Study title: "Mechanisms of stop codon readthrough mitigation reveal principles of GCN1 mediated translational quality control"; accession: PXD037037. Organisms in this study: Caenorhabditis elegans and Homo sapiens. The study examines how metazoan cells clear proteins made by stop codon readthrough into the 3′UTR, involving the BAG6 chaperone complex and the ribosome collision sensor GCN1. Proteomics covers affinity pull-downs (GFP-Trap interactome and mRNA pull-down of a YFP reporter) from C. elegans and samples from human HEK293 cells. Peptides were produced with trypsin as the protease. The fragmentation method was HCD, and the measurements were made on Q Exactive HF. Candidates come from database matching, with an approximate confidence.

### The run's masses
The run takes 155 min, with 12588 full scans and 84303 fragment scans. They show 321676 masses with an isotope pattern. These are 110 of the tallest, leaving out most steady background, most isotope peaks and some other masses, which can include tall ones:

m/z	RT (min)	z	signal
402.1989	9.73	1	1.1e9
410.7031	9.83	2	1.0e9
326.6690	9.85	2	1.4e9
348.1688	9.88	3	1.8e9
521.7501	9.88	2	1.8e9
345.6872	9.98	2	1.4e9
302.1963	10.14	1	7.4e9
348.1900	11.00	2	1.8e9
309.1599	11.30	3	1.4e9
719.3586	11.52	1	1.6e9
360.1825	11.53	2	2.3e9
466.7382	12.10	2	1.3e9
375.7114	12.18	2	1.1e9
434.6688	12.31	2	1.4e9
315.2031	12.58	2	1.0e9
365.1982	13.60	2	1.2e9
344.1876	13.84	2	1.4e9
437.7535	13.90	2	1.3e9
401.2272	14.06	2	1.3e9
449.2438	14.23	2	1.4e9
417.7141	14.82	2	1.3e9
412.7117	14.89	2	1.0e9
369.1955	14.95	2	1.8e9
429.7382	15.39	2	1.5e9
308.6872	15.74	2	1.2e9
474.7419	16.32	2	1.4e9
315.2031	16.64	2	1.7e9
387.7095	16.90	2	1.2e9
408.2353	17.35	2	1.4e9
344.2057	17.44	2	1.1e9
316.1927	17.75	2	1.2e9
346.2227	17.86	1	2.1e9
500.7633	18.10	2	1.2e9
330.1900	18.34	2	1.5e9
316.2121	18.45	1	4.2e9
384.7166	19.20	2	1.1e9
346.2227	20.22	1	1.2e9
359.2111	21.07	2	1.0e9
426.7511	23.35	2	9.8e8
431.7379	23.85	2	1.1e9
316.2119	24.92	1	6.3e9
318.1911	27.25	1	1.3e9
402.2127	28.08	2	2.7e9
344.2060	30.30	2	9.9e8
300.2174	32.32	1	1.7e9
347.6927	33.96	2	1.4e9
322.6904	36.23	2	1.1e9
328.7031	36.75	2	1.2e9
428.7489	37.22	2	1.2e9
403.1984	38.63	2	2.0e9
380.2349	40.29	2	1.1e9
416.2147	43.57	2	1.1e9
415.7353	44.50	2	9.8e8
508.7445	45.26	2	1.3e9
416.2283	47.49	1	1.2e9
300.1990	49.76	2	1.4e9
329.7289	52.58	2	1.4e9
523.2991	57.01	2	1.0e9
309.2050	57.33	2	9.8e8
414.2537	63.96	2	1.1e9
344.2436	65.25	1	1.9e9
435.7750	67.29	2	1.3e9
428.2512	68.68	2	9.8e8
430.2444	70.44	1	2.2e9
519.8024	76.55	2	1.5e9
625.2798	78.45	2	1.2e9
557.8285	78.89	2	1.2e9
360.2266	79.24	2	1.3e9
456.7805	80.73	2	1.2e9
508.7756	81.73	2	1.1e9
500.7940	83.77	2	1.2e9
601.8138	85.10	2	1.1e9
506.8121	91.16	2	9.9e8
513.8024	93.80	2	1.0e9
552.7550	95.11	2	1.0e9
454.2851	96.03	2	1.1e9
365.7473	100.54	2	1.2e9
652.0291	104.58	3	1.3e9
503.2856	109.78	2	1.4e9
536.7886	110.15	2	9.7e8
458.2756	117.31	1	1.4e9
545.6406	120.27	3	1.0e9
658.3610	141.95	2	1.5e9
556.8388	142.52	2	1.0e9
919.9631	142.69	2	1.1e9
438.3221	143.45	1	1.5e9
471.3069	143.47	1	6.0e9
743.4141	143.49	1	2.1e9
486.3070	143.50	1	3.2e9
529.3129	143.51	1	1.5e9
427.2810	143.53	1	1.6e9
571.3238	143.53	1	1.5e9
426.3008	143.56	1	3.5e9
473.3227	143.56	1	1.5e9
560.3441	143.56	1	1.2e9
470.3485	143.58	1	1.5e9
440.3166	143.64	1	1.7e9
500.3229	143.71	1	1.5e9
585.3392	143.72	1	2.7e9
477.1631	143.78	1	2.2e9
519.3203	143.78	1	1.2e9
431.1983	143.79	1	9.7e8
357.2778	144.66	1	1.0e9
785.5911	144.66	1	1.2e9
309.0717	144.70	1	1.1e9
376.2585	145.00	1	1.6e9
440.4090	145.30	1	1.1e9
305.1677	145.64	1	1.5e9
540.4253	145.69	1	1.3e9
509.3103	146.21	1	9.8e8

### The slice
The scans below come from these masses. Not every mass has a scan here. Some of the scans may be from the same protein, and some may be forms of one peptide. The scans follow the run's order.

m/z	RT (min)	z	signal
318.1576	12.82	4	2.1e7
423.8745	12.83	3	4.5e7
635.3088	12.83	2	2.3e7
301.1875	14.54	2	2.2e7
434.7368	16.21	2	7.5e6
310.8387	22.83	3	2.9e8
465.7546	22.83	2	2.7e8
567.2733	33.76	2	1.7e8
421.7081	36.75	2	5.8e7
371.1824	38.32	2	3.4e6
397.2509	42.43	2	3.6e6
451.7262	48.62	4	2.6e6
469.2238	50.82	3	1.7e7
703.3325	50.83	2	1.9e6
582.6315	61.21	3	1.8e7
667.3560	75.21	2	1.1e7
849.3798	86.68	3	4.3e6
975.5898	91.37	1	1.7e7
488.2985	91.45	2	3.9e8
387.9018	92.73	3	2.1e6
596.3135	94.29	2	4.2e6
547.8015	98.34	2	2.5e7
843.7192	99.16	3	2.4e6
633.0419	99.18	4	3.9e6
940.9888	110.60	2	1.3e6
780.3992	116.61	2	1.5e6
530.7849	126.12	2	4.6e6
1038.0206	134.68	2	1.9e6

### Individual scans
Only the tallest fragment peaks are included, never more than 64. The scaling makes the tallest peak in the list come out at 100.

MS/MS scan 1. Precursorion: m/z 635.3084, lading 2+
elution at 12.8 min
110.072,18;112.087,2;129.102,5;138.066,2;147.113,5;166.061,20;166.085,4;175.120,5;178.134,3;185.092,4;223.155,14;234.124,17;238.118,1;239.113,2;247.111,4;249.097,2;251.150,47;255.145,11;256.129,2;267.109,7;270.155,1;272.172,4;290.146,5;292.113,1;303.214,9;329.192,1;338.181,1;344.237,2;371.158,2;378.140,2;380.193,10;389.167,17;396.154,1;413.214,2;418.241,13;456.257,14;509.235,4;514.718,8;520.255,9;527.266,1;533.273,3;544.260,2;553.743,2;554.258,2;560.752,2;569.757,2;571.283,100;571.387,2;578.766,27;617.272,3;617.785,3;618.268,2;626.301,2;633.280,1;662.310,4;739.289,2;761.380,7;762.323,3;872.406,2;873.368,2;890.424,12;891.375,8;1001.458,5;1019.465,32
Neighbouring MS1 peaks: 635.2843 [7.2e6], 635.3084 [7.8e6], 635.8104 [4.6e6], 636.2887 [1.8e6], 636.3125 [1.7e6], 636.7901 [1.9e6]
Candidate: LHEEVEDDRK
Chance of being right: 99%
Protein: Putative H/ACA ribonucleoprotein complex subunit 4 (dkc-1, O17919)
Fragment annotation:
110.072,18 immonium H;112.087,2 immonium R-NH3;129.102,5 y1-H2O;138.066,2 n/a;147.113,5 y1;166.061,20 n/a;166.085,4 n/a;175.120,5 n/a;178.134,3 n/a;185.092,4 n/a;223.155,14 a2;234.124,17 n/a;238.118,1 n/a;239.113,2 int(HE-CO);247.111,4 n/a;249.097,2 int(HE-H2O);251.150,47 b2;255.145,11 n/a;256.129,2 n/a;267.109,7 int(HE);270.155,1 n/a;272.172,4 n/a;290.146,5 n/a;292.113,1 n/a;303.214,9 y2;329.192,1 n/a;338.181,1 n/a;344.237,2 n/a;371.158,2 n/a;378.140,2 int(HEE-H2O);380.193,10 b3;389.167,17 n/a;396.154,1 int(HEE);413.214,2 n/a;418.241,13 y3;456.257,14 n/a;509.235,4 b4;514.718,8 n/a;520.255,9 n/a;527.266,1 n/a;533.273,3 y4;544.260,2 n/a;553.743,2 b9-NH3(2+);554.258,2 n/a;560.752,2 n/a;569.757,2 y9-H2O(2+);571.283,100 n/a;571.387,2 n/a;578.766,27 y9(2+);617.272,3 n/a;617.785,3 n/a;618.268,2 n/a;626.301,2 prec-H2O(2+);633.280,1 n/a;662.310,4 y5;739.289,2 n/a;761.380,7 y6;762.323,3 n/a;872.406,2 y7-H2O;873.368,2 n/a;890.424,12 y7;891.375,8 n/a;1001.458,5 y8-H2O;1019.465,32 y8

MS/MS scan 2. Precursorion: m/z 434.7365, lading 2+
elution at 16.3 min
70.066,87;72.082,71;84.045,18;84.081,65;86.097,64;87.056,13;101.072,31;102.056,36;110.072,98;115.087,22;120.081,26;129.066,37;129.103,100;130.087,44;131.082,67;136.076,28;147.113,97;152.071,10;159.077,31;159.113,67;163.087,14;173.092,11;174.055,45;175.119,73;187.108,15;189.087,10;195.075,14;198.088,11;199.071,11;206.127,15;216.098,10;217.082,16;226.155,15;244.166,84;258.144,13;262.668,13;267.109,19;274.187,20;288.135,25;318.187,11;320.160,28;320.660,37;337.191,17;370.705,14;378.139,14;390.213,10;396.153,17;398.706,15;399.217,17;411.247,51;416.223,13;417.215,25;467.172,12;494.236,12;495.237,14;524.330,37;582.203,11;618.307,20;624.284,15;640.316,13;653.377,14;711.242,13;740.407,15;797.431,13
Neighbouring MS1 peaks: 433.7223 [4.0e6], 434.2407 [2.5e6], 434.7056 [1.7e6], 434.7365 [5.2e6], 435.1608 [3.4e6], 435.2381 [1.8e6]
Candidate: AGSEIHVR
Chance of being right: 99%
Protein: Probable galaptin lec-8 (lec-8, Q09610)
Fragment annotation:
70.066,87 n/a;72.082,71 immonium V;84.045,18 immonium E-H2O;84.081,65 n/a;86.097,64 immonium L/I;87.056,13 n/a;101.072,31 a2;102.056,36 immonium E;110.072,98 immonium H;115.087,22 n/a;120.081,26 n/a;129.066,37 b2;129.103,100 n/a;130.087,44 n/a;131.082,67 n/a;136.076,28 n/a;147.113,97 n/a;152.071,10 n/a;159.077,31 n/a;159.113,67 n/a;163.087,14 n/a;173.092,11 n/a;174.055,45 n/a;175.119,73 y1;187.108,15 n/a;189.087,10 n/a;195.075,14 n/a;198.088,11 b3-H2O;199.071,11 n/a;206.127,15 n/a;216.098,10 b3;217.082,16 n/a;226.155,15 n/a;244.166,84 n/a;258.144,13 n/a;262.668,13 y4(2+);267.109,19 n/a;274.187,20 y2;288.135,25 n/a;318.187,11 y5-H2O(2+);320.160,28 n/a;320.660,37 n/a;337.191,17 n/a;370.705,14 y6(2+);378.139,14 n/a;390.213,10 y7-H2O(2+);396.153,17 n/a;398.706,15 n/a;399.217,17 y7(2+);411.247,51 y3;416.223,13 n/a;417.215,25 n/a;467.172,12 n/a;494.236,12 n/a;495.237,14 n/a;524.330,37 y4;582.203,11 n/a;618.307,20 n/a;624.284,15 n/a;640.316,13 n/a;653.377,14 y5;711.242,13 n/a;740.407,15 y6;797.431,13 y7

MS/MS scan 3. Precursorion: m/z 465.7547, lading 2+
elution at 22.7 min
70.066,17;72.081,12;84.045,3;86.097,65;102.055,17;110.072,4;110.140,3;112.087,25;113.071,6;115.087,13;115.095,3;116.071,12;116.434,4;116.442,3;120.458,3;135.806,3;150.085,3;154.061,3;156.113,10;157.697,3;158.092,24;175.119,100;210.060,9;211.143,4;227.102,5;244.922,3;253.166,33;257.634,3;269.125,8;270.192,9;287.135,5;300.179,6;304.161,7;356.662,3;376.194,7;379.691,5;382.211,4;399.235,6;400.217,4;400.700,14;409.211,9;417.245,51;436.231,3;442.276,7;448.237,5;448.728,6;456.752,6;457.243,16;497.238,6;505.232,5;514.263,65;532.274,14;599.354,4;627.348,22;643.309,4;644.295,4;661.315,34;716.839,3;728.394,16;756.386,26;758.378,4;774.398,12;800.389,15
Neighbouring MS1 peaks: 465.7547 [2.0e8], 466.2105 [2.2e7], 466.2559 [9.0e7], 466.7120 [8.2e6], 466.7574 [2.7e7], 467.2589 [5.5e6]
Candidate: LREDLER
Chance of being right: 99%
Protein: Small ribosomal subunit protein uS13 (rps-18, O18240) (or a close relative)
Fragment annotation:
70.066,17 n/a;72.081,12 n/a;84.045,3 immonium E-H2O;86.097,65 immonium L/I;102.055,17 immonium E;110.072,4 n/a;110.140,3 n/a;112.087,25 immonium R-NH3;113.071,6 n/a;115.087,13 n/a;115.095,3 n/a;116.071,12 n/a;116.434,4 n/a;116.442,3 n/a;120.458,3 n/a;135.806,3 n/a;150.085,3 n/a;154.061,3 n/a;156.113,10 n/a;157.697,3 n/a;158.092,24 y1-NH3;175.119,100 y1;210.060,9 n/a;211.143,4 n/a;227.102,5 n/a;244.922,3 n/a;253.166,33 b2-NH3;257.634,3 b4(2+);269.125,8 n/a;270.192,9 b2;287.135,5 y2-NH3;300.179,6 n/a;304.161,7 y2;356.662,3 n/a;376.194,7 n/a;379.691,5 n/a;382.211,4 b3-NH3;399.235,6 b3;400.217,4 y3-NH3;400.700,14 y6-NH3(2+);409.211,9 y6(2+);417.245,51 y3;436.231,3 n/a;442.276,7 n/a;448.237,5 n/a;448.728,6 n/a;456.752,6 prec-H2O(2+);457.243,16 prec-NH3(2+);497.238,6 b4-NH3;505.232,5 n/a;514.263,65 b4;532.274,14 y4;599.354,4 a5;627.348,22 b5;643.309,4 y5-H2O;644.295,4 y5-NH3;661.315,34 y5;716.839,3 n/a;728.394,16 a6;756.386,26 b6;758.378,4 n/a;774.398,12 n/a;800.389,15 y6-NH3

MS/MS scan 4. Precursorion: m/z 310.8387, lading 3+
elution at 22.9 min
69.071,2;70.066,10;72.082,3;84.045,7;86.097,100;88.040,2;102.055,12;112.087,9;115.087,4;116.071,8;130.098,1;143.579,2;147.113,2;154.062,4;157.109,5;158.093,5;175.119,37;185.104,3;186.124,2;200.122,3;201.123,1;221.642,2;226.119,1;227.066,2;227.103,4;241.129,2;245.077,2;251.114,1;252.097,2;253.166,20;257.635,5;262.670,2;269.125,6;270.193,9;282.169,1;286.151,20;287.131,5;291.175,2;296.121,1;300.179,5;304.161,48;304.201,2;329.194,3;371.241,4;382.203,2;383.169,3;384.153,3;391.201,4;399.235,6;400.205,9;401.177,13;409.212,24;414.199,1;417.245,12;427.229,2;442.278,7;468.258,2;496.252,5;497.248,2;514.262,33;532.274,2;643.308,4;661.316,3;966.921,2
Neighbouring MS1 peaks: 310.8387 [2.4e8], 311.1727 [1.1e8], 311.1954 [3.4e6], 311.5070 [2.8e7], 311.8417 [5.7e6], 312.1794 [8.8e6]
Same neutral mass as scan 3, at another charge and at about the same time. Recurring here: that scan's b4, b4(2+), y1, y2, y3, y4, y5 and y6(2+).
Candidate: LREDLER
Chance of being right: 98%
Protein: Small ribosomal subunit protein uS13 (rps-18, O18240) (or a close relative)
Fragment annotation:
69.071,2 n/a;70.066,10 n/a;72.082,3 n/a;84.045,7 immonium E-H2O;86.097,100 immonium L/I;88.040,2 immonium D;102.055,12 immonium E;112.087,9 immonium R-NH3;115.087,4 n/a;116.071,8 n/a;130.098,1 n/a;143.579,2 y2-H2O(2+);147.113,2 n/a;154.062,4 n/a;157.109,5 y1-H2O;158.093,5 y1-NH3;175.119,37 y1;185.104,3 n/a;186.124,2 n/a;200.122,3 b3(2+);201.123,1 n/a;221.642,2 n/a;226.119,1 n/a;227.066,2 int(ED-H2O);227.103,4 n/a;241.129,2 n/a;245.077,2 int(ED);251.114,1 n/a;252.097,2 n/a;253.166,20 b2-NH3;257.635,5 b4(2+);262.670,2 n/a;269.125,6 n/a;270.193,9 b2;282.169,1 n/a;286.151,20 y2-H2O;287.131,5 n/a;291.175,2 n/a;296.121,1 n/a;300.179,5 n/a;304.161,48 y2;304.201,2 n/a;329.194,3 n/a;371.241,4 a3;382.203,2 n/a;383.169,3 int(RED-H2O);384.153,3 n/a;391.201,4 n/a;399.235,6 b3;400.205,9 y6-H2O(2+);401.177,13 int(RED);409.212,24 y6(2+);414.199,1 n/a;417.245,12 y3;427.229,2 n/a;442.278,7 n/a;468.258,2 n/a;496.252,5 b4-H2O;497.248,2 n/a;514.262,33 b4;532.274,2 y4;643.308,4 y5-H2O;661.316,3 y5;966.921,2 n/a

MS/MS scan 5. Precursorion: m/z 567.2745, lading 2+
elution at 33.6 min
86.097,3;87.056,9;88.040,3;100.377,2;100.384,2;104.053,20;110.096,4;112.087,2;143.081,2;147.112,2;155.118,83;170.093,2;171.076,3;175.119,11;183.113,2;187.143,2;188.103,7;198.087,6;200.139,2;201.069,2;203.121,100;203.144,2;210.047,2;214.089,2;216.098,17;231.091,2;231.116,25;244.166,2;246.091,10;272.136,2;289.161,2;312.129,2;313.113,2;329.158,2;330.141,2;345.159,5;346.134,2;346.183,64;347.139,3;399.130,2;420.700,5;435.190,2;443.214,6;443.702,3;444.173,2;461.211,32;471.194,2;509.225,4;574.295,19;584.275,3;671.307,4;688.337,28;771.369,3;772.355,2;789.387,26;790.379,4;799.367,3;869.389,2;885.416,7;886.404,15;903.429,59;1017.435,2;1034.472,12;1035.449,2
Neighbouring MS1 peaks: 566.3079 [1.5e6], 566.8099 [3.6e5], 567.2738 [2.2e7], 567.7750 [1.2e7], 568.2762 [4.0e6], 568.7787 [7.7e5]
Candidate: VMNTNIDGNR
Chance of being right: 99%
Protein: Small ribosomal subunit protein uS13 (rps-18, O18240)
Fragment annotation:
86.097,3 immonium L/I;87.056,9 immonium N;88.040,3 immonium D;100.377,2 n/a;100.384,2 n/a;104.053,20 immonium M;110.096,4 n/a;112.087,2 immonium R-NH3;143.081,2 n/a;147.112,2 n/a;155.118,83 n/a;170.093,2 n/a;171.076,3 n/a;175.119,11 y1;183.113,2 n/a;187.143,2 n/a;188.103,7 int(NT-CO);198.087,6 int(NT-H2O);200.139,2 n/a;201.069,2 n/a;203.121,100 a2;203.144,2 n/a;210.047,2 n/a;214.089,2 n/a;216.098,17 int(NT);231.091,2 n/a;231.116,25 b2;244.166,2 n/a;246.091,10 int(MN);272.136,2 y2-NH3;289.161,2 y2;312.129,2 int(NTN-H2O);313.113,2 n/a;329.158,2 y3-NH3;330.141,2 int(NTN);345.159,5 b3;346.134,2 n/a;346.183,64 y3;347.139,3 int(MNT);399.130,2 n/a;420.700,5 n/a;435.190,2 n/a;443.214,6 y8-H2O(2+);443.702,3 y8-NH3(2+);444.173,2 n/a;461.211,32 y4;471.194,2 n/a;509.225,4 y9-NH3(2+);574.295,19 y5;584.275,3 n/a;671.307,4 y6-NH3;688.337,28 y6;771.369,3 y7-H2O;772.355,2 y7-NH3;789.387,26 y7;790.379,4 n/a;799.367,3 n/a;869.389,2 n/a;885.416,7 y8-H2O;886.404,15 y8-NH3;903.429,59 y8;1017.435,2 y9-NH3;1034.472,12 y9;1035.449,2 n/a

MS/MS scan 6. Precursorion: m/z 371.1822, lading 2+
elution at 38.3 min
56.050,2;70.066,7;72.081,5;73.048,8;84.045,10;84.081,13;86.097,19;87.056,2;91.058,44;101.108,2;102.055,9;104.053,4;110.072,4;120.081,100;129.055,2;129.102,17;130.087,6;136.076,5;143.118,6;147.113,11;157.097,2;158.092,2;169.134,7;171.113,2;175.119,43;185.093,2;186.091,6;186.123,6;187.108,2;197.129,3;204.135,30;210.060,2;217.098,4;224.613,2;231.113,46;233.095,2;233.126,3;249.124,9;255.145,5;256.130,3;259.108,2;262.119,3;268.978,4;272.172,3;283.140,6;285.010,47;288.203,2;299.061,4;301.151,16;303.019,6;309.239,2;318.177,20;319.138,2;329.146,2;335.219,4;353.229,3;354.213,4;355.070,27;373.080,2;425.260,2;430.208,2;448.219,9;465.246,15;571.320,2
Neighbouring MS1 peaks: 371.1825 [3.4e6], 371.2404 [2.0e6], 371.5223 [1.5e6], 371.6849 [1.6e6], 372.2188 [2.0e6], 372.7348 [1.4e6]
Candidate: unknown

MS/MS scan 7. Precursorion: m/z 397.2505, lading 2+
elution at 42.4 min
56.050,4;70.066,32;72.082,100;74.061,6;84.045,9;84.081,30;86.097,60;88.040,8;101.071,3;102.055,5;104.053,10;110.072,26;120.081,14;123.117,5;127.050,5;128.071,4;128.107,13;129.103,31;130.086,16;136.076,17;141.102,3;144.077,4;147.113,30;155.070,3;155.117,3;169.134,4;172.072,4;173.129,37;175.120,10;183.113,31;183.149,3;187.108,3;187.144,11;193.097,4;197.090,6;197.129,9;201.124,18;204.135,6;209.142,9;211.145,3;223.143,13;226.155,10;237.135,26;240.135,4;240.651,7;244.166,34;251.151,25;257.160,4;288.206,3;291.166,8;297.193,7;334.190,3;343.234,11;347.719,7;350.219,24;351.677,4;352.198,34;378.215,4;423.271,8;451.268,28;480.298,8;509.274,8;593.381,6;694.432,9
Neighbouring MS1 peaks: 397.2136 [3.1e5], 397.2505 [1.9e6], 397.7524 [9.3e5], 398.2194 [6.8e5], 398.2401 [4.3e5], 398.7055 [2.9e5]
Candidate: VTIHVPK
Chance of being right: 99%
Protein: TransThyretin-Related family domain (ttr-24, Q9XXR4)
Fragment annotation:
56.050,4 n/a;70.066,32 immonium P;72.082,100 immonium V;74.061,6 immonium T;84.045,9 n/a;84.081,30 immonium K-NH3;86.097,60 immonium L/I;88.040,8 n/a;101.071,3 n/a;102.055,5 n/a;104.053,10 n/a;110.072,26 immonium H;120.081,14 n/a;123.117,5 n/a;127.050,5 n/a;128.071,4 n/a;128.107,13 n/a;129.103,31 y1-H2O;130.086,16 y1-NH3;136.076,17 n/a;141.102,3 n/a;144.077,4 n/a;147.113,30 y1;155.070,3 n/a;155.117,3 n/a;169.134,4 int(VP-CO);172.072,4 n/a;173.129,37 a2;175.120,10 n/a;183.113,31 b2-H2O;183.149,3 n/a;187.108,3 n/a;187.144,11 n/a;193.097,4 n/a;197.090,6 n/a;197.129,9 int(VP);201.124,18 b2;204.135,6 n/a;209.142,9 int(HV-CO);211.145,3 n/a;223.143,13 n/a;226.155,10 y2-H2O;237.135,26 int(HV);240.135,4 n/a;240.651,7 y4(2+);244.166,34 y2;251.151,25 int(IH);257.160,4 n/a;288.206,3 n/a;291.166,8 n/a;297.193,7 y5(2+);334.190,3 int(HVP);343.234,11 y3;347.719,7 y6(2+);350.219,24 int(IHV);351.677,4 n/a;352.198,34 int(TIH);378.215,4 n/a;423.271,8 a4;451.268,28 b4;480.298,8 y4;509.274,8 n/a;593.381,6 y5;694.432,9 y6

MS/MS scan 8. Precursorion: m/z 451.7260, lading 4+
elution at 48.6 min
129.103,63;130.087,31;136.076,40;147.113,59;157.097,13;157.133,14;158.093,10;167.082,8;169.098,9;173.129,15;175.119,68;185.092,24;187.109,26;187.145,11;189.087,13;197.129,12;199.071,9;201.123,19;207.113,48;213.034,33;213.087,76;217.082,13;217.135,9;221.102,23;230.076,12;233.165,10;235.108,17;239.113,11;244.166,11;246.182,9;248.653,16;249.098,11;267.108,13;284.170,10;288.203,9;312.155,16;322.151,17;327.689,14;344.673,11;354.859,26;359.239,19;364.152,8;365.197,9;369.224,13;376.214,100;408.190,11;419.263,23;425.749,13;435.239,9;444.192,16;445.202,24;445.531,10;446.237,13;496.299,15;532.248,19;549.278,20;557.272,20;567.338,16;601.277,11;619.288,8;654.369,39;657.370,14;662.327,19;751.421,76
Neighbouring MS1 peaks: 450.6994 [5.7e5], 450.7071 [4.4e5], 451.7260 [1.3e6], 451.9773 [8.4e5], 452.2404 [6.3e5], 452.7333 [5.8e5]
Candidate: (+42.01)-M(+15.99)HTINSPDVPSAHAIR
Chance of being right: 99%
Protein: Probable galaptin lec-8 (lec-8, Q09610)
Fragment annotation:
129.103,63 n/a;130.087,31 n/a;136.076,40 n/a;147.113,59 n/a;157.097,13 n/a;157.133,14 n/a;158.093,10 y1-NH3;167.082,8 n/a;169.098,9 n/a;173.129,15 n/a;175.119,68 y1;185.092,24 n/a;187.109,26 n/a;187.145,11 n/a;189.087,13 n/a;197.129,12 n/a;199.071,9 n/a;201.123,19 n/a;207.113,48 n/a;213.034,33 n/a;213.087,76 n/a;217.082,13 n/a;217.135,9 n/a;221.102,23 n/a;230.076,12 n/a;233.165,10 n/a;235.108,17 n/a;239.113,11 n/a;244.166,11 n/a;246.182,9 n/a;248.653,16 y4(2+);249.098,11 n/a;267.108,13 n/a;284.170,10 y5(2+);288.203,9 y2;312.155,16 int(PDV);322.151,17 n/a;327.689,14 y6(2+);344.673,11 n/a;354.859,26 y10(3+);359.239,19 y3;364.152,8 n/a;365.197,9 n/a;369.224,13 n/a;376.214,100 y7(2+);408.190,11 n/a;419.263,23 n/a;425.749,13 y8(2+);435.239,9 n/a;444.192,16 n/a;445.202,24 n/a;445.531,10 n/a;446.237,13 n/a;496.299,15 y4;532.248,19 n/a;549.278,20 n/a;557.272,20 n/a;567.338,16 y5;601.277,11 n/a;619.288,8 n/a;654.369,39 y6;657.370,14 n/a;662.327,19 n/a;751.421,76 y7

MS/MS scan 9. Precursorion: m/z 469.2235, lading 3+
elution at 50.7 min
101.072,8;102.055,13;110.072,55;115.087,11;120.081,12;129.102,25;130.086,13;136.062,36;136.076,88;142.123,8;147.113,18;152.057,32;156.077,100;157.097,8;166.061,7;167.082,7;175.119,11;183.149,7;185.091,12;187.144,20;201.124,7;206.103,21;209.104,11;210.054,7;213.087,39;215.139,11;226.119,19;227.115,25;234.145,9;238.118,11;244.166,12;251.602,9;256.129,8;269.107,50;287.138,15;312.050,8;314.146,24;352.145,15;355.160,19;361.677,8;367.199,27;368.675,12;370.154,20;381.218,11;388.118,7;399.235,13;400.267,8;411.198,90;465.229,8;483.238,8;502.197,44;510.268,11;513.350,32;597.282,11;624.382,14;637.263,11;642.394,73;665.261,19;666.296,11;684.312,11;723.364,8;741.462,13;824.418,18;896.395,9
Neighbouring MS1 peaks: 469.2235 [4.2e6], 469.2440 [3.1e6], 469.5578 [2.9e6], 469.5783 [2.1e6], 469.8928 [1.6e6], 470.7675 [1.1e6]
Candidate: MHTINSPDVPSAH
Chance of being right: 99%
Protein: Probable galaptin lec-8 (lec-8, Q09610)
Fragment annotation:
101.072,8 n/a;102.055,13 n/a;110.072,55 immonium H;115.087,11 n/a;120.081,12 n/a;129.102,25 n/a;130.086,13 n/a;136.062,36 n/a;136.076,88 n/a;142.123,8 n/a;147.113,18 n/a;152.057,32 n/a;156.077,100 y1;157.097,8 n/a;166.061,7 n/a;167.082,7 n/a;175.119,11 n/a;183.149,7 n/a;185.091,12 n/a;187.144,20 n/a;201.124,7 n/a;206.103,21 y4(2+);209.104,11 y2-H2O;210.054,7 n/a;213.087,39 n/a;215.139,11 n/a;226.119,19 n/a;227.115,25 y2;234.145,9 n/a;238.118,11 int(PSA-H2O);244.166,12 n/a;251.602,9 n/a;256.129,8 int(PSA);269.107,50 b2;287.138,15 n/a;312.050,8 n/a;314.146,24 y3;352.145,15 b3-H2O;355.160,19 n/a;361.677,8 y7(2+);367.199,27 n/a;368.675,12 n/a;370.154,20 b3;381.218,11 n/a;388.118,7 n/a;399.235,13 n/a;400.267,8 n/a;411.198,90 y4;465.229,8 b4-H2O;483.238,8 b4;502.197,44 n/a;510.268,11 y5;513.350,32 n/a;597.282,11 b5;624.382,14 n/a;637.263,11 n/a;642.394,73 n/a;665.261,19 n/a;666.296,11 n/a;684.312,11 b6;723.364,8 n/a;741.462,13 n/a;824.418,18 n/a;896.395,9 b8

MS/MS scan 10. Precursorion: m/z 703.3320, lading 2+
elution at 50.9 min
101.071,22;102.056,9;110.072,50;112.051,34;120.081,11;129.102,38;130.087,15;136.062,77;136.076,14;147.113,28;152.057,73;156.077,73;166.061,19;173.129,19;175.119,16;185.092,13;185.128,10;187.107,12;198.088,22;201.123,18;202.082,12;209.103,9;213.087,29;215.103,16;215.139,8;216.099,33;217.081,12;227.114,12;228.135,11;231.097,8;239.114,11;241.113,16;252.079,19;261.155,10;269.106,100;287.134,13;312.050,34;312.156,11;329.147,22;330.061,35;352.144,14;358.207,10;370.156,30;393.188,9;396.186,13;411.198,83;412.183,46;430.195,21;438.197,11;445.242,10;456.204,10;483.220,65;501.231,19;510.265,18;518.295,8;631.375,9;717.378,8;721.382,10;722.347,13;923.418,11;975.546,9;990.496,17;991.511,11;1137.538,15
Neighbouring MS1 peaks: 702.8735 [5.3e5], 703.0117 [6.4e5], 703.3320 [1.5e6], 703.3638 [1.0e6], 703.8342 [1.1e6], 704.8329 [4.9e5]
Same neutral mass as scan 9, at another charge and at about the same time. The peaks in common include that scan's b2, b3, y1, y2, y4 and y5.
Candidate: MHTINSPDVPSAH
Chance of being right: 99%
Protein: Probable galaptin lec-8 (lec-8, Q09610)
Fragment annotation:
101.071,22 n/a;102.056,9 n/a;110.072,50 immonium H;112.051,34 n/a;120.081,11 n/a;129.102,38 n/a;130.087,15 n/a;136.062,77 n/a;136.076,14 n/a;147.113,28 n/a;152.057,73 n/a;156.077,73 y1;166.061,19 n/a;173.129,19 n/a;175.119,16 n/a;185.092,13 n/a;185.128,10 n/a;187.107,12 n/a;198.088,22 n/a;201.123,18 n/a;202.082,12 n/a;209.103,9 y2-H2O;213.087,29 n/a;215.103,16 n/a;215.139,8 n/a;216.099,33 n/a;217.081,12 n/a;227.114,12 y2;228.135,11 n/a;231.097,8 n/a;239.114,11 n/a;241.113,16 a2;252.079,19 n/a;261.155,10 n/a;269.106,100 b2;287.134,13 n/a;312.050,34 n/a;312.156,11 int(PDV);329.147,22 n/a;330.061,35 n/a;352.144,14 b3-H2O;358.207,10 n/a;370.156,30 b3;393.188,9 y4-H2O;396.186,13 y8-H2O(2+);411.198,83 y4;412.183,46 n/a;430.195,21 n/a;438.197,11 n/a;445.242,10 n/a;456.204,10 n/a;483.220,65 n/a;501.231,19 n/a;510.265,18 y5;518.295,8 n/a;631.375,9 n/a;717.378,8 n/a;721.382,10 n/a;722.347,13 y7;923.418,11 y9;975.546,9 n/a;990.496,17 n/a;991.511,11 n/a;1137.538,15 y11

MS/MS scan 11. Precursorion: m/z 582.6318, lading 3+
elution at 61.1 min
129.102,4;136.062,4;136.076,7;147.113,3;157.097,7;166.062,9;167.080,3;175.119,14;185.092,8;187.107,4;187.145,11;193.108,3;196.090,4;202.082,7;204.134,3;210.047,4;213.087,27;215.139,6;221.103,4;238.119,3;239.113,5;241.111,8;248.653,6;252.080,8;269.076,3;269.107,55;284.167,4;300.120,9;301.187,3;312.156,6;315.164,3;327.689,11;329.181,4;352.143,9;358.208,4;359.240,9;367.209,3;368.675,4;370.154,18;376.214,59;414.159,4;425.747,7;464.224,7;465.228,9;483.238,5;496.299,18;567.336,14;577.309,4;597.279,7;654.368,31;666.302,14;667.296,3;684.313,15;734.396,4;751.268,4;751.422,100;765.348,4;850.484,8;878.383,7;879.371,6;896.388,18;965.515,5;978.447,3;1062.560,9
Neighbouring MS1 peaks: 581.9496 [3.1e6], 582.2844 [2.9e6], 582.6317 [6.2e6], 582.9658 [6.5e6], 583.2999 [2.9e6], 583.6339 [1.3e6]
Against scan 10, this peptide measures about 340.22 Da heavier. The peaks in common include scan 10's b2 and b3. Moved by the same mass: scan 10's y1 to 496.299 (y4 here), y2 to 567.336 (y5 here), y4 to 751.422 (y7 here), y5 to 850.484 (y8 here), y7 to 1062.560 (y10 here).
Candidate: MHTINSPDVPSAHAIR
Chance of being right: 99%
Protein: Probable galaptin lec-8 (lec-8, Q09610)
Fragment annotation:
129.102,4 n/a;136.062,4 n/a;136.076,7 n/a;147.113,3 n/a;157.097,7 int(SP-CO);166.062,9 n/a;167.080,3 int(SP-H2O);175.119,14 y1;185.092,8 int(SP);187.107,4 n/a;187.145,11 int(TI-CO);193.108,3 n/a;196.090,4 n/a;202.082,7 int(NS);204.134,3 n/a;210.047,4 n/a;213.087,27 int(PD);215.139,6 int(TI);221.103,4 int(HT-H2O);238.119,3 n/a;239.113,5 int(HT);241.111,8 a2;248.653,6 y4(2+);252.080,8 n/a;269.076,3 n/a;269.107,55 b2;284.167,4 n/a;300.120,9 int(SPD);301.187,3 n/a;312.156,6 int(PDV);315.164,3 int(INS);327.689,11 y6(2+);329.181,4 int(TIN);352.143,9 b3-H2O;358.208,4 n/a;359.240,9 y3;367.209,3 y7-H2O(2+);368.675,4 n/a;370.154,18 b3;376.214,59 y7(2+);414.159,4 int(NSPD);425.747,7 y8(2+);464.224,7 int(PSAHA);465.228,9 b4-H2O;483.238,5 b4;496.299,18 y4;567.336,14 y5;577.309,4 int(PSAHAI);597.279,7 b5;654.368,31 y6;666.302,14 b6-H2O;667.296,3 n/a;684.313,15 b6;734.396,4 y7-NH3;751.268,4 n/a;751.422,100 y7;765.348,4 n/a;850.484,8 y8;878.383,7 b8-H2O;879.371,6 b8-NH3;896.388,18 b8;965.515,5 y9;978.447,3 n/a;1062.560,9 y10

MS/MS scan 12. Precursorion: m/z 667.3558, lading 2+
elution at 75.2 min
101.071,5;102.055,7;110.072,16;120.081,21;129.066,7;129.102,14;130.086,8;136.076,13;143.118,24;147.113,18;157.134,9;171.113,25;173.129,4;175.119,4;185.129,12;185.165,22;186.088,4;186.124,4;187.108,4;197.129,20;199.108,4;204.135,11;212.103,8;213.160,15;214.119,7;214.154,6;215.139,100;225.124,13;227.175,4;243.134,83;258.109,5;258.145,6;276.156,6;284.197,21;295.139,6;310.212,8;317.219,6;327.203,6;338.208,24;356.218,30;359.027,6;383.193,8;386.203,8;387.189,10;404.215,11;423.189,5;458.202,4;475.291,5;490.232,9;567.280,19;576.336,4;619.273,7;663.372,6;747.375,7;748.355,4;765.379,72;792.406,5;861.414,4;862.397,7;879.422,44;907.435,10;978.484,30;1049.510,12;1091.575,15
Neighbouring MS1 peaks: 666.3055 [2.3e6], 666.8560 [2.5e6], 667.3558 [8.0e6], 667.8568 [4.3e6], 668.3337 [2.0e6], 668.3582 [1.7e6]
Candidate: EILVNPTYQEK
Chance of being right: 99%
Protein: Putative UDP-glucuronosyltransferase ugt-48 (ugt-48, Q18081)
Fragment annotation:
101.071,5 immonium Q;102.055,7 a1;110.072,16 n/a;120.081,21 n/a;129.066,7 n/a;129.102,14 y1-H2O;130.086,8 y1-NH3;136.076,13 immonium Y;143.118,24 n/a;147.113,18 y1;157.134,9 n/a;171.113,25 int(PT-CO);173.129,4 n/a;175.119,4 n/a;185.129,12 n/a;185.165,22 int(LV-CO);186.088,4 n/a;186.124,4 int(VN-CO);187.108,4 n/a;197.129,20 n/a;199.108,4 int(PT);204.135,11 n/a;212.103,8 int(NP);213.160,15 int(LV);214.119,7 int(VN);214.154,6 n/a;215.139,100 a2;225.124,13 b2-H2O;227.175,4 int(IL);243.134,83 b2;258.109,5 int(QE);258.145,6 y2-H2O;276.156,6 y2;284.197,21 n/a;295.139,6 n/a;310.212,8 n/a;317.219,6 n/a;327.203,6 int(LVN);338.208,24 b3-H2O;356.218,30 b3;359.027,6 n/a;383.193,8 y6(2+);386.203,8 y3-H2O;387.189,10 y3-NH3;404.215,11 y3;423.189,5 n/a;458.202,4 n/a;475.291,5 n/a;490.232,9 int(PTYQ);567.280,19 y4;576.336,4 n/a;619.273,7 int(PTYQE);663.372,6 n/a;747.375,7 y6-H2O;748.355,4 y6-NH3;765.379,72 y6;792.406,5 n/a;861.414,4 y7-H2O;862.397,7 y7-NH3;879.422,44 y7;907.435,10 n/a;978.484,30 y8;1049.510,12 n/a;1091.575,15 y9

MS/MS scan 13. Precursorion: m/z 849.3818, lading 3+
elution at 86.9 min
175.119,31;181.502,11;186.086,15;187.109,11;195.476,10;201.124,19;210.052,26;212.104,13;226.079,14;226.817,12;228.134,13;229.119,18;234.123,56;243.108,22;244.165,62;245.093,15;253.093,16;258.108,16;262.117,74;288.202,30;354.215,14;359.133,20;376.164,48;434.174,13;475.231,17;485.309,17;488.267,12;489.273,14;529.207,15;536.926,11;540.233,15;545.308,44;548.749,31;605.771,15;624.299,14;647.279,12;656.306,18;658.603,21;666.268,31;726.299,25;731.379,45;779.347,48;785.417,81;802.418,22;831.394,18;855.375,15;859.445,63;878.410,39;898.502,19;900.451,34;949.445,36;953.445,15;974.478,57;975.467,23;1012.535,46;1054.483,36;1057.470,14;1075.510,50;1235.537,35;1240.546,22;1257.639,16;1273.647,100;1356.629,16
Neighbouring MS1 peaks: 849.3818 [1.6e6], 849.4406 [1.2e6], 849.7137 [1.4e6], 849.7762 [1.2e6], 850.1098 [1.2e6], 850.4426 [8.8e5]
Candidate: FEHDHIVAM(+15.99)NTC(+57.02)TN(+0.98)GAWGAEIR
Chance of being right: 99%
Protein: Probable galaptin lec-8 (lec-8, Q09610)
Fragment annotation:
175.119,31 y1;181.502,11 n/a;186.086,15 n/a;187.109,11 n/a;195.476,10 n/a;201.124,19 n/a;210.052,26 n/a;212.104,13 n/a;226.079,14 n/a;226.817,12 n/a;228.134,13 n/a;229.119,18 n/a;234.123,56 n/a;243.108,22 n/a;244.165,62 n/a;245.093,15 n/a;253.093,16 n/a;258.108,16 int(GAE);262.117,74 n/a;288.202,30 y2;354.215,14 n/a;359.133,20 n/a;376.164,48 n/a;434.174,13 int(AM(+15.99)NT);475.231,17 b8(2+);485.309,17 n/a;488.267,12 n/a;489.273,14 n/a;529.207,15 b4;536.926,11 n/a;540.233,15 n/a;545.308,44 y5;548.749,31 b9(2+);605.771,15 b10(2+);624.299,14 n/a;647.279,12 b11-H2O(2+);656.306,18 b11(2+);658.603,21 n/a;666.268,31 b5;726.299,25 n/a;731.379,45 y6;779.347,48 b6;785.417,81 n/a;802.418,22 y7;831.394,18 n/a;855.375,15 n/a;859.445,63 y8;878.410,39 b7;898.502,19 n/a;900.451,34 n/a;949.445,36 b8;953.445,15 n/a;974.478,57 y9;975.467,23 n/a;1012.535,46 n/a;1054.483,36 n/a;1057.470,14 n/a;1075.510,50 y10;1235.537,35 y11;1240.546,22 n/a;1257.639,16 n/a;1273.647,100 n/a;1356.629,16 n/a

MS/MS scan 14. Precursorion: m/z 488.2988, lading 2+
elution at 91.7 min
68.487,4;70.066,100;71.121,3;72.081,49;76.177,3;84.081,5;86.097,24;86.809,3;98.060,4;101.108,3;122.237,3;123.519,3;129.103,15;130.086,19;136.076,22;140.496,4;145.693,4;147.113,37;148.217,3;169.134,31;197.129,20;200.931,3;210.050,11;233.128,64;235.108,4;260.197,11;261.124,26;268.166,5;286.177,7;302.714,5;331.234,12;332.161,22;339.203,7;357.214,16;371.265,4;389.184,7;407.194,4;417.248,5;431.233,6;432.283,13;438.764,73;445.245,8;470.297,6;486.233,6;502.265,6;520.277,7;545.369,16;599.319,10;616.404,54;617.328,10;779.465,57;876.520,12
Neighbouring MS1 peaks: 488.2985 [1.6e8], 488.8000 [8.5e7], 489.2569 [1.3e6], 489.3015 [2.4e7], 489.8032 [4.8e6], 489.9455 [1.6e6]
Candidate: VPYALTAIK
Chance of being right: 99%
Protein: Small ribosomal subunit protein uS13 (rps-18, O18240)
Fragment annotation:
68.487,4 n/a;70.066,100 immonium P;71.121,3 n/a;72.081,49 immonium V;76.177,3 n/a;84.081,5 immonium K-NH3;86.097,24 immonium L/I;86.809,3 n/a;98.060,4 n/a;101.108,3 immonium K;122.237,3 n/a;123.519,3 n/a;129.103,15 y1-H2O;130.086,19 y1-NH3;136.076,22 immonium Y;140.496,4 n/a;145.693,4 n/a;147.113,37 y1;148.217,3 n/a;169.134,31 a2;197.129,20 b2;200.931,3 n/a;210.050,11 n/a;233.128,64 int(PY-CO);235.108,4 int(YA);260.197,11 y2;261.124,26 int(PY);268.166,5 int(ALT-H2O);286.177,7 int(ALT);302.714,5 n/a;331.234,12 y3;332.161,22 int(PYA);339.203,7 n/a;357.214,16 int(ALTA);371.265,4 n/a;389.184,7 n/a;407.194,4 n/a;417.248,5 n/a;431.233,6 b4;432.283,13 y4;438.764,73 y8(2+);445.245,8 int(PYAL);470.297,6 n/a;486.233,6 n/a;502.265,6 n/a;520.277,7 n/a;545.369,16 y5;599.319,10 n/a;616.404,54 y6;617.328,10 int(PYALTA);779.465,57 y7;876.520,12 y8

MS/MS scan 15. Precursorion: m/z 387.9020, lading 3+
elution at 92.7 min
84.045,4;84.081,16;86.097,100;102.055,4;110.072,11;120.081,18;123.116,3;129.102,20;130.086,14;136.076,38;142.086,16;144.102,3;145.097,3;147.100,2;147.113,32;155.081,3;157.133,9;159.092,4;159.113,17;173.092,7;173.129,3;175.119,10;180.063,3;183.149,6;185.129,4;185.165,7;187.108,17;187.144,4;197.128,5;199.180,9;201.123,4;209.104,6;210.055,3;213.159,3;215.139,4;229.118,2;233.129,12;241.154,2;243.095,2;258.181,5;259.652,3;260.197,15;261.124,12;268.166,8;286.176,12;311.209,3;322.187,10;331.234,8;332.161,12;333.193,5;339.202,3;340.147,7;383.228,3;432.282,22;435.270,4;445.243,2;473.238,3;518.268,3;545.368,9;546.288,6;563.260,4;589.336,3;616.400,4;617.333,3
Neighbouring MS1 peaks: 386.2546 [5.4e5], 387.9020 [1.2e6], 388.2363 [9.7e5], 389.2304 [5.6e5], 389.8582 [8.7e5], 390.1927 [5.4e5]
Compared with scan 14, the neutral mass is about 186.10 Da heavier. Shared peaks include scan 14's y1, y2, y3, y4, y5 and y6. Shifted by that mass: scan 14's b2 to 383.228 (b3 here), b4 to 617.333 (b5 here).
Candidate: K(+58.01)VPYALTAIK
Chance of being right: 75%
Protein: Small ribosomal subunit protein uS13 (rps-18, O18240), if the peptide is right
Fragment annotation:
84.045,4 n/a;84.081,16 immonium K-NH3;86.097,100 immonium L/I;102.055,4 n/a;110.072,11 n/a;120.081,18 n/a;123.116,3 n/a;129.102,20 y1-H2O;130.086,14 y1-NH3;136.076,38 immonium Y;142.086,16 n/a;144.102,3 n/a;145.097,3 int(TA-CO);147.100,2 n/a;147.113,32 y1;155.081,3 int(TA-H2O);157.133,9 int(AL-CO);159.092,4 n/a;159.113,17 a1;173.092,7 int(TA);173.129,3 n/a;175.119,10 n/a;180.063,3 n/a;183.149,6 n/a;185.129,4 int(AL);185.165,7 n/a;187.108,17 n/a;187.144,4 int(LT-CO);197.128,5 int(VP);199.180,9 n/a;201.123,4 n/a;209.104,6 n/a;210.055,3 n/a;213.159,3 n/a;215.139,4 int(LT);229.118,2 n/a;233.129,12 int(PY-CO);241.154,2 n/a;243.095,2 n/a;258.181,5 a2;259.652,3 n/a;260.197,15 y2;261.124,12 int(PY);268.166,8 b2-H2O;286.176,12 b2;311.209,3 n/a;322.187,10 n/a;331.234,8 y3;332.161,12 int(PYA);333.193,5 n/a;339.202,3 n/a;340.147,7 n/a;383.228,3 b3;432.282,22 y4;435.270,4 n/a;445.243,2 int(PYAL);473.238,3 n/a;518.268,3 n/a;545.368,9 y5;546.288,6 b4;563.260,4 n/a;589.336,3 a5;616.400,4 y6;617.333,3 b5

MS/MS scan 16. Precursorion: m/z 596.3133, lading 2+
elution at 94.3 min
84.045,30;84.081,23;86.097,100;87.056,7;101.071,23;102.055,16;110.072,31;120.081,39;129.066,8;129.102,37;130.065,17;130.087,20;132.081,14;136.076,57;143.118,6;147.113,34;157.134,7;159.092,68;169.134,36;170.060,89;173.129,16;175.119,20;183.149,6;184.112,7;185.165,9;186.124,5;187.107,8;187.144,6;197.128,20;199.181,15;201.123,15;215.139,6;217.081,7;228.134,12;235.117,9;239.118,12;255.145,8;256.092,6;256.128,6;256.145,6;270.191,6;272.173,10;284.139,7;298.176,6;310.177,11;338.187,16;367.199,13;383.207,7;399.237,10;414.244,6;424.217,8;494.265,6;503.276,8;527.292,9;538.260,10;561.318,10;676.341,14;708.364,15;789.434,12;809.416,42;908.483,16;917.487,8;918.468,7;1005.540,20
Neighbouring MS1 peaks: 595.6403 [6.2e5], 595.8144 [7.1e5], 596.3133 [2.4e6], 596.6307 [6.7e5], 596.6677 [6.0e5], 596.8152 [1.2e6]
Candidate: WPVTGLNNYK
Chance of being right: 99%
Protein: Putative UDP-glucuronosyltransferase ugt-48 (ugt-48, Q18081)
Fragment annotation:
84.045,30 n/a;84.081,23 immonium K-NH3;86.097,100 immonium L/I;87.056,7 immonium N;101.071,23 n/a;102.055,16 n/a;110.072,31 n/a;120.081,39 n/a;129.066,8 n/a;129.102,37 y1-H2O;130.065,17 n/a;130.087,20 y1-NH3;132.081,14 n/a;136.076,57 immonium Y;143.118,6 n/a;147.113,34 y1;157.134,7 n/a;159.092,68 immonium W;169.134,36 n/a;170.060,89 n/a;173.129,16 n/a;175.119,20 n/a;183.149,6 n/a;184.112,7 n/a;185.165,9 n/a;186.124,5 n/a;187.107,8 n/a;187.144,6 n/a;197.128,20 n/a;199.181,15 n/a;201.123,15 n/a;215.139,6 n/a;217.081,7 n/a;228.134,12 n/a;235.117,9 n/a;239.118,12 n/a;255.145,8 n/a;256.092,6 n/a;256.128,6 n/a;256.145,6 a2;270.191,6 n/a;272.173,10 n/a;284.139,7 b2;298.176,6 int(PVT);310.177,11 y2;338.187,16 n/a;367.199,13 n/a;383.207,7 b3;399.237,10 n/a;414.244,6 n/a;424.217,8 y3;494.265,6 y9-H2O(2+);503.276,8 y9(2+);527.292,9 n/a;538.260,10 y4;561.318,10 n/a;676.341,14 n/a;708.364,15 y6;789.434,12 n/a;809.416,42 y7;908.483,16 y8;917.487,8 n/a;918.468,7 n/a;1005.540,20 y9

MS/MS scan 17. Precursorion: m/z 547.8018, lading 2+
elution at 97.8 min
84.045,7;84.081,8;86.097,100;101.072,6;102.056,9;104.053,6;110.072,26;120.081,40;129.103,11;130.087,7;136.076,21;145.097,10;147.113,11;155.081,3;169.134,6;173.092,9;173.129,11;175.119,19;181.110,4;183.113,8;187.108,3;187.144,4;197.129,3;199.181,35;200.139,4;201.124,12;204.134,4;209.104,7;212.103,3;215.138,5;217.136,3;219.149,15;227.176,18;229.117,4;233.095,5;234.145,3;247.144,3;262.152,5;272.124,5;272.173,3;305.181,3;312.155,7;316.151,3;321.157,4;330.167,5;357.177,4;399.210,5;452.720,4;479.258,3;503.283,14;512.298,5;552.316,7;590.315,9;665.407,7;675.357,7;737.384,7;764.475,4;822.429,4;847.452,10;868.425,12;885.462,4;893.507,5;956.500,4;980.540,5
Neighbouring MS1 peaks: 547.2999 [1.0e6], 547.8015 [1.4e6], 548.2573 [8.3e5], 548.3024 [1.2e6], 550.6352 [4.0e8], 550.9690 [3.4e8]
Candidate: ILMFSPTASK
Chance of being right: 99%
Protein: Putative UDP-glucuronosyltransferase ugt-48 (ugt-48, Q18081)
Fragment annotation:
84.045,7 n/a;84.081,8 immonium K-NH3;86.097,100 immonium L/I;101.072,6 n/a;102.056,9 n/a;104.053,6 immonium M;110.072,26 n/a;120.081,40 immonium F;129.103,11 y1-H2O;130.087,7 y1-NH3;136.076,21 n/a;145.097,10 int(TA-CO);147.113,11 y1;155.081,3 int(TA-H2O);169.134,6 n/a;173.092,9 int(TA);173.129,11 n/a;175.119,19 n/a;181.110,4 n/a;183.113,8 n/a;187.108,3 n/a;187.144,4 n/a;197.129,3 n/a;199.181,35 a2;200.139,4 n/a;201.124,12 n/a;204.134,4 n/a;209.104,7 n/a;212.103,3 n/a;215.138,5 n/a;217.136,3 n/a;219.149,15 n/a;227.176,18 b2;229.117,4 n/a;233.095,5 n/a;234.145,3 y2;247.144,3 n/a;262.152,5 n/a;272.124,5 n/a;272.173,3 n/a;305.181,3 y3;312.155,7 n/a;316.151,3 n/a;321.157,4 n/a;330.167,5 n/a;357.177,4 int(SPTA);399.210,5 n/a;452.720,4 n/a;479.258,3 n/a;503.283,14 y5;512.298,5 n/a;552.316,7 n/a;590.315,9 y6;665.407,7 n/a;675.357,7 n/a;737.384,7 y7;764.475,4 n/a;822.429,4 n/a;847.452,10 n/a;868.425,12 y8;885.462,4 n/a;893.507,5 n/a;956.500,4 n/a;980.540,5 n/a

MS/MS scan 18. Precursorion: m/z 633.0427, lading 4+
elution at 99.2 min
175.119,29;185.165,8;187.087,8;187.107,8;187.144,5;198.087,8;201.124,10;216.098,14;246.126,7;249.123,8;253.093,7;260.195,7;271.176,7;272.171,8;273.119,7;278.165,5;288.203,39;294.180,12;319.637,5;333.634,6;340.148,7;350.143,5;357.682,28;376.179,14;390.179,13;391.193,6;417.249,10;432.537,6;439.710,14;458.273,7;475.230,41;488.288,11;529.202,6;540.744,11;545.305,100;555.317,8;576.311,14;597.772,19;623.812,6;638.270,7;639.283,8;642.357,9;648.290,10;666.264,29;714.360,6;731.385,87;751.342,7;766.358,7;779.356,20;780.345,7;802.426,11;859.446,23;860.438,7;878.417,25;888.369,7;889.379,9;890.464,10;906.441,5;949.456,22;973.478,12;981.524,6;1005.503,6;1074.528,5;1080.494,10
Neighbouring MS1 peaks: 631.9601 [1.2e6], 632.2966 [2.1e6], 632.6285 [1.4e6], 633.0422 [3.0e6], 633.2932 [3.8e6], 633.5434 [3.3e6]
Relative to scan 13, the neutral mass is about 16.98 Da lighter. Recurring here: that scan's b8, b8(2+), y1, y2, y5, y6, y7 and y8.
Candidate: FEHDHIVAMNTC(+57.02)TNGAWGAEIR
Chance of being right: 99%
Protein: Probable galaptin lec-8 (lec-8, Q09610)
Fragment annotation:
175.119,29 y1;185.165,8 n/a;187.087,8 n/a;187.107,8 n/a;187.144,5 n/a;198.087,8 int(NT-H2O);201.124,10 n/a;216.098,14 int(NT);246.126,7 n/a;249.123,8 a2;253.093,7 int(HD);260.195,7 n/a;271.176,7 y2-NH3;272.171,8 n/a;273.119,7 int(TNG);278.165,5 n/a;288.203,39 y2;294.180,12 n/a;319.637,5 n/a;333.634,6 b5(2+);340.148,7 n/a;350.143,5 n/a;357.682,28 y6-NH3(2+);376.179,14 n/a;390.179,13 b6(2+);391.193,6 n/a;417.249,10 y3;432.537,6 b11(3+);439.710,14 b7(2+);458.273,7 n/a;475.230,41 b8(2+);488.288,11 y4;529.202,6 b4;540.744,11 b9(2+);545.305,100 y5;555.317,8 n/a;576.311,14 n/a;597.772,19 b10(2+);623.812,6 n/a;638.270,7 a5;639.283,8 b11-H2O(2+);642.357,9 n/a;648.290,10 b11(2+);666.264,29 b5;714.360,6 y6-NH3;731.385,87 y6;751.342,7 n/a;766.358,7 n/a;779.356,20 b6;780.345,7 n/a;802.426,11 y7;859.446,23 y8;860.438,7 n/a;878.417,25 b7;888.369,7 n/a;889.379,9 n/a;890.464,10 n/a;906.441,5 n/a;949.456,22 b8;973.478,12 y9;981.524,6 n/a;1005.503,6 n/a;1074.528,5 y10;1080.494,10 b9

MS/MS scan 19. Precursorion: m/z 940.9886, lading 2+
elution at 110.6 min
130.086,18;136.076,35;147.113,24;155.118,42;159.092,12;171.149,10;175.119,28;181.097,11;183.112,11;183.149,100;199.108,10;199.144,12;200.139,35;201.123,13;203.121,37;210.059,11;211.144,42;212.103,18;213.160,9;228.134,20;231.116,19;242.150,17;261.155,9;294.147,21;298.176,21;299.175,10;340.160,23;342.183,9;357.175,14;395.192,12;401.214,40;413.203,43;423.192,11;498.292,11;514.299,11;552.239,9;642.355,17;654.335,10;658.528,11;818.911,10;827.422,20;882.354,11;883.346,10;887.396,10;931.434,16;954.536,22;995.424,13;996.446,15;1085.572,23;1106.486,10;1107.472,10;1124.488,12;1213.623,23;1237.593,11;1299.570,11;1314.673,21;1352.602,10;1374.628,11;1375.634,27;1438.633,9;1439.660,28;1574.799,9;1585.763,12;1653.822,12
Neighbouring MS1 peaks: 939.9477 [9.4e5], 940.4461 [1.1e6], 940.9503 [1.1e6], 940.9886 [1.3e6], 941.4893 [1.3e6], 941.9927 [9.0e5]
Candidate: NLPNQTQMAQIQLPER
Chance of being right: 99%
Protein: mRNA export factor rae-1 (rae-1, Q93454)
Fragment annotation:
130.086,18 n/a;136.076,35 n/a;147.113,24 n/a;155.118,42 n/a;159.092,12 n/a;171.149,10 n/a;175.119,28 y1;181.097,11 n/a;183.112,11 n/a;183.149,100 n/a;199.108,10 n/a;199.144,12 n/a;200.139,35 a2;201.123,13 n/a;203.121,37 n/a;210.059,11 n/a;211.144,42 n/a;212.103,18 n/a;213.160,9 n/a;228.134,20 b2;231.116,19 n/a;242.150,17 n/a;261.155,9 n/a;294.147,21 n/a;298.176,21 n/a;299.175,10 n/a;340.160,23 int(PNQ);342.183,9 n/a;357.175,14 n/a;395.192,12 n/a;401.214,40 y3;413.203,43 n/a;423.192,11 n/a;498.292,11 n/a;514.299,11 y4;552.239,9 n/a;642.355,17 y5;654.335,10 n/a;658.528,11 n/a;818.911,10 y14-NH3(2+);827.422,20 y14(2+);882.354,11 n/a;883.346,10 n/a;887.396,10 n/a;931.434,16 n/a;954.536,22 y8;995.424,13 n/a;996.446,15 n/a;1085.572,23 y9;1106.486,10 n/a;1107.472,10 n/a;1124.488,12 n/a;1213.623,23 y10;1237.593,11 n/a;1299.570,11 n/a;1314.673,21 y11;1352.602,10 n/a;1374.628,11 n/a;1375.634,27 n/a;1438.633,9 n/a;1439.660,28 n/a;1574.799,9 n/a;1585.763,12 n/a;1653.822,12 y14

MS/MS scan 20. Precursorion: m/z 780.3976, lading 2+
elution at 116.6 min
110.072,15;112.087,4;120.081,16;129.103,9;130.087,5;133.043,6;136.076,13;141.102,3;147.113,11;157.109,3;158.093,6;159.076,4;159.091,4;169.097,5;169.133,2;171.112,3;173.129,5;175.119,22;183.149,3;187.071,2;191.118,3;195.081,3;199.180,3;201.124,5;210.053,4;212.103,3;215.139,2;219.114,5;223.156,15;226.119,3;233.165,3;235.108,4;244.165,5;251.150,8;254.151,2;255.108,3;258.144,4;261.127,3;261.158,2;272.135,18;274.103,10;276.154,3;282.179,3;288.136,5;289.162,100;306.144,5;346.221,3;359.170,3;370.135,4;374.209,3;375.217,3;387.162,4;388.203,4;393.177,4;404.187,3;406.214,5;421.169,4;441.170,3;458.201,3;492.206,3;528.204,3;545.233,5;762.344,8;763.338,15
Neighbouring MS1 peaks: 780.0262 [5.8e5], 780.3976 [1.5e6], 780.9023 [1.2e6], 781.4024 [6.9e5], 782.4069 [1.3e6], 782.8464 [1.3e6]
Candidate: unassigned

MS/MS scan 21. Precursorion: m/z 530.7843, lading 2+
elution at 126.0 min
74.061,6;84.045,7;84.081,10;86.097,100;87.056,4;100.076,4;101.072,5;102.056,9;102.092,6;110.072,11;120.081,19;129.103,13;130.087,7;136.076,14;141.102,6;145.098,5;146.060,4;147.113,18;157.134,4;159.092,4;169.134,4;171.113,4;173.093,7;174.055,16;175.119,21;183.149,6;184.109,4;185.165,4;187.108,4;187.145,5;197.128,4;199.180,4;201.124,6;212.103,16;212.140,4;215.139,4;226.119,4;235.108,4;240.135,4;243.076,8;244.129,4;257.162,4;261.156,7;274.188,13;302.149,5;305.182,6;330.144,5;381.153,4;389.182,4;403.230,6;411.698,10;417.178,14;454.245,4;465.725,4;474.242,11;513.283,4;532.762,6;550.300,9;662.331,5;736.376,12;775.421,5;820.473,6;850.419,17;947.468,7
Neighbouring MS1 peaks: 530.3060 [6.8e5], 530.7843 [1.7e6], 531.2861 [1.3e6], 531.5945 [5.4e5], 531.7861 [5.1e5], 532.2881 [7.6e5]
Candidate: IPNWFLN(+0.98)R
Chance of being right: 98%
Protein: Small ribosomal subunit protein uS13 (rps-18, O18240)
Fragment annotation:
74.061,6 n/a;84.045,7 n/a;84.081,10 n/a;86.097,100 immonium L/I;87.056,4 immonium N;100.076,4 n/a;101.072,5 n/a;102.056,9 n/a;102.092,6 n/a;110.072,11 n/a;120.081,19 immonium F;129.103,13 n/a;130.087,7 n/a;136.076,14 n/a;141.102,6 n/a;145.098,5 n/a;146.060,4 n/a;147.113,18 n/a;157.134,4 n/a;159.092,4 immonium W;169.134,4 n/a;171.113,4 n/a;173.093,7 n/a;174.055,16 n/a;175.119,21 y1;183.149,6 a2;184.109,4 n/a;185.165,4 n/a;187.108,4 n/a;187.145,5 n/a;197.128,4 n/a;199.180,4 n/a;201.124,6 n/a;212.103,16 n/a;212.140,4 n/a;215.139,4 n/a;226.119,4 n/a;235.108,4 n/a;240.135,4 n/a;243.076,8 n/a;244.129,4 n/a;257.162,4 n/a;261.156,7 n/a;274.188,13 n/a;302.149,5 n/a;305.182,6 n/a;330.144,5 n/a;381.153,4 n/a;389.182,4 n/a;403.230,6 y3;411.698,10 n/a;417.178,14 n/a;454.245,4 n/a;465.725,4 y7-NH3(2+);474.242,11 y7(2+);513.283,4 n/a;532.762,6 n/a;550.300,9 y4;662.331,5 n/a;736.376,12 y5;775.421,5 n/a;820.473,6 n/a;850.419,17 y6;947.468,7 y7

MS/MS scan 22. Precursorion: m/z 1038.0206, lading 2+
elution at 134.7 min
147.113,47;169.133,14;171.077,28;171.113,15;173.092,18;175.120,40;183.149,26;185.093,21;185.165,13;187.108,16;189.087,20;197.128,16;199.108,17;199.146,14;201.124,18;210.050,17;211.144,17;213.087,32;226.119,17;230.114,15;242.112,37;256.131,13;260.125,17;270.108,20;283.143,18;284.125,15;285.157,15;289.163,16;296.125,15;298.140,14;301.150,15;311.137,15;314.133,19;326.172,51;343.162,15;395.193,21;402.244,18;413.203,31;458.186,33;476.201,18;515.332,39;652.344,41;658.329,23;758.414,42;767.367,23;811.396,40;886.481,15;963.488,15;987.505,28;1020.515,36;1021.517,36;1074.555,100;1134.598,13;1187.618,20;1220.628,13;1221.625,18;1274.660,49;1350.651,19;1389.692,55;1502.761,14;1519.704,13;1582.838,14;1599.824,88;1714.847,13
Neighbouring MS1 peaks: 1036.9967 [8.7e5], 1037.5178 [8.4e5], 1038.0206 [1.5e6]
Candidate: STATDPIDSISTQGADILNR
Chance of being right: 99%
Protein: DUF19 domain-containing protein (C39E9.8, Q18541)
Fragment annotation:
147.113,47 n/a;169.133,14 n/a;171.077,28 b2-H2O;171.113,15 n/a;173.092,18 int(TA);175.120,40 y1;183.149,26 int(PI-CO);185.093,21 int(DP-CO);185.165,13 n/a;187.108,16 n/a;189.087,20 b2;197.128,16 n/a;199.108,17 n/a;199.146,14 n/a;201.124,18 int(SI);210.050,17 n/a;211.144,17 int(PI);213.087,32 int(DP);226.119,17 n/a;230.114,15 int(TQ);242.112,37 b3-H2O;256.131,13 n/a;260.125,17 b3;270.108,20 n/a;283.143,18 n/a;284.125,15 n/a;285.157,15 n/a;289.163,16 y2;296.125,15 int(TDP-H2O);298.140,14 n/a;301.150,15 n/a;311.137,15 n/a;314.133,19 int(TDP);326.172,51 int(DPI);343.162,15 b4-H2O;395.193,21 n/a;402.244,18 y3;413.203,31 int(PIDS);458.186,33 b5-H2O;476.201,18 b5;515.332,39 y4;652.344,41 n/a;658.329,23 n/a;758.414,42 y7;767.367,23 n/a;811.396,40 n/a;886.481,15 y8;963.488,15 n/a;987.505,28 y9;1020.515,36 n/a;1021.517,36 n/a;1074.555,100 y10;1134.598,13 n/a;1187.618,20 y11;1220.628,13 n/a;1221.625,18 n/a;1274.660,49 y12;1350.651,19 n/a;1389.692,55 y13;1502.761,14 y14;1519.704,13 n/a;1582.838,14 y15-NH3;1599.824,88 y15;1714.847,13 y16

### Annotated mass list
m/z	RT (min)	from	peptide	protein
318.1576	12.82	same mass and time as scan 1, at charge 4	LHEEVEDDRK	dkc-1
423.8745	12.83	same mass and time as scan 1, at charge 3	LHEEVEDDRK	dkc-1
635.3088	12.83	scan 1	LHEEVEDDRK	dkc-1
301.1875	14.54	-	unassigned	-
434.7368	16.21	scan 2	AGSEIHVR	lec-8
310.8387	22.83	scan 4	LREDLER	rps-18 (or a close relative)
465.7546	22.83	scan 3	LREDLER	rps-18 (or a close relative)
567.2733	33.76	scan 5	VMNTNIDGNR	rps-18
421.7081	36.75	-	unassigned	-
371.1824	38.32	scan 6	unassigned	-
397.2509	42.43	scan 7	VTIHVPK	ttr-24
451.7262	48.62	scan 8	(+42.01)-M(+15.99)HTINSPDVPSAHAIR	lec-8
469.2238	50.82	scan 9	MHTINSPDVPSAH	lec-8
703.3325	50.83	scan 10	MHTINSPDVPSAH	lec-8
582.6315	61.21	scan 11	MHTINSPDVPSAHAIR	lec-8
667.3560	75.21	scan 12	EILVNPTYQEK	ugt-48
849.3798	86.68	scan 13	FEHDHIVAM(+15.99)NTC(+57.02)TN(+0.98)GAWGAEIR	lec-8
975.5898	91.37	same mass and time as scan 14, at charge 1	VPYALTAIK	rps-18
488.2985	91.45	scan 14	VPYALTAIK	rps-18
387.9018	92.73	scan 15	K(+58.01)VPYALTAIK (uncertain)	rps-18, if the peptide is right
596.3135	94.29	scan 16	WPVTGLNNYK	ugt-48
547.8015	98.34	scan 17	ILMFSPTASK	ugt-48
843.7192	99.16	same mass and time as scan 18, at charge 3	FEHDHIVAMNTC(+57.02)TNGAWGAEIR	lec-8
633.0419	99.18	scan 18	FEHDHIVAMNTC(+57.02)TNGAWGAEIR	lec-8
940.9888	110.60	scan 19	NLPNQTQMAQIQLPER	rae-1
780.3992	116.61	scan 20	unassigned	-
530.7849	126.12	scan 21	IPNWFLN(+0.98)R	rps-18
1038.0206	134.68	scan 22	STATDPIDSISTQGADILNR	C39E9.8

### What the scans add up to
- Scans 2, 8, 9, 10, 11, 13 and 18: 4 peptides of Probable galaptin lec-8 (lec-8, Q09610). These scans cover residues 1-16, 21-28 and 57-78 of its 180 residues.
- Scans 3, 4, 5, 14 and 21: 4 peptides of Small ribosomal subunit protein uS13 (rps-18, O18240). These scans cover residues 15-24, 26-34, 79-86 and 107-113 of its 154 residues. 1 of the peptides could also come from a close relative. Scan 15 may belong here too.
- Scans 12, 16 and 17: 3 peptides of Putative UDP-glucuronosyltransferase ugt-48 (ugt-48, Q18081). These scans cover residues 20-29, 72-81 and 432-442 of its 526 residues.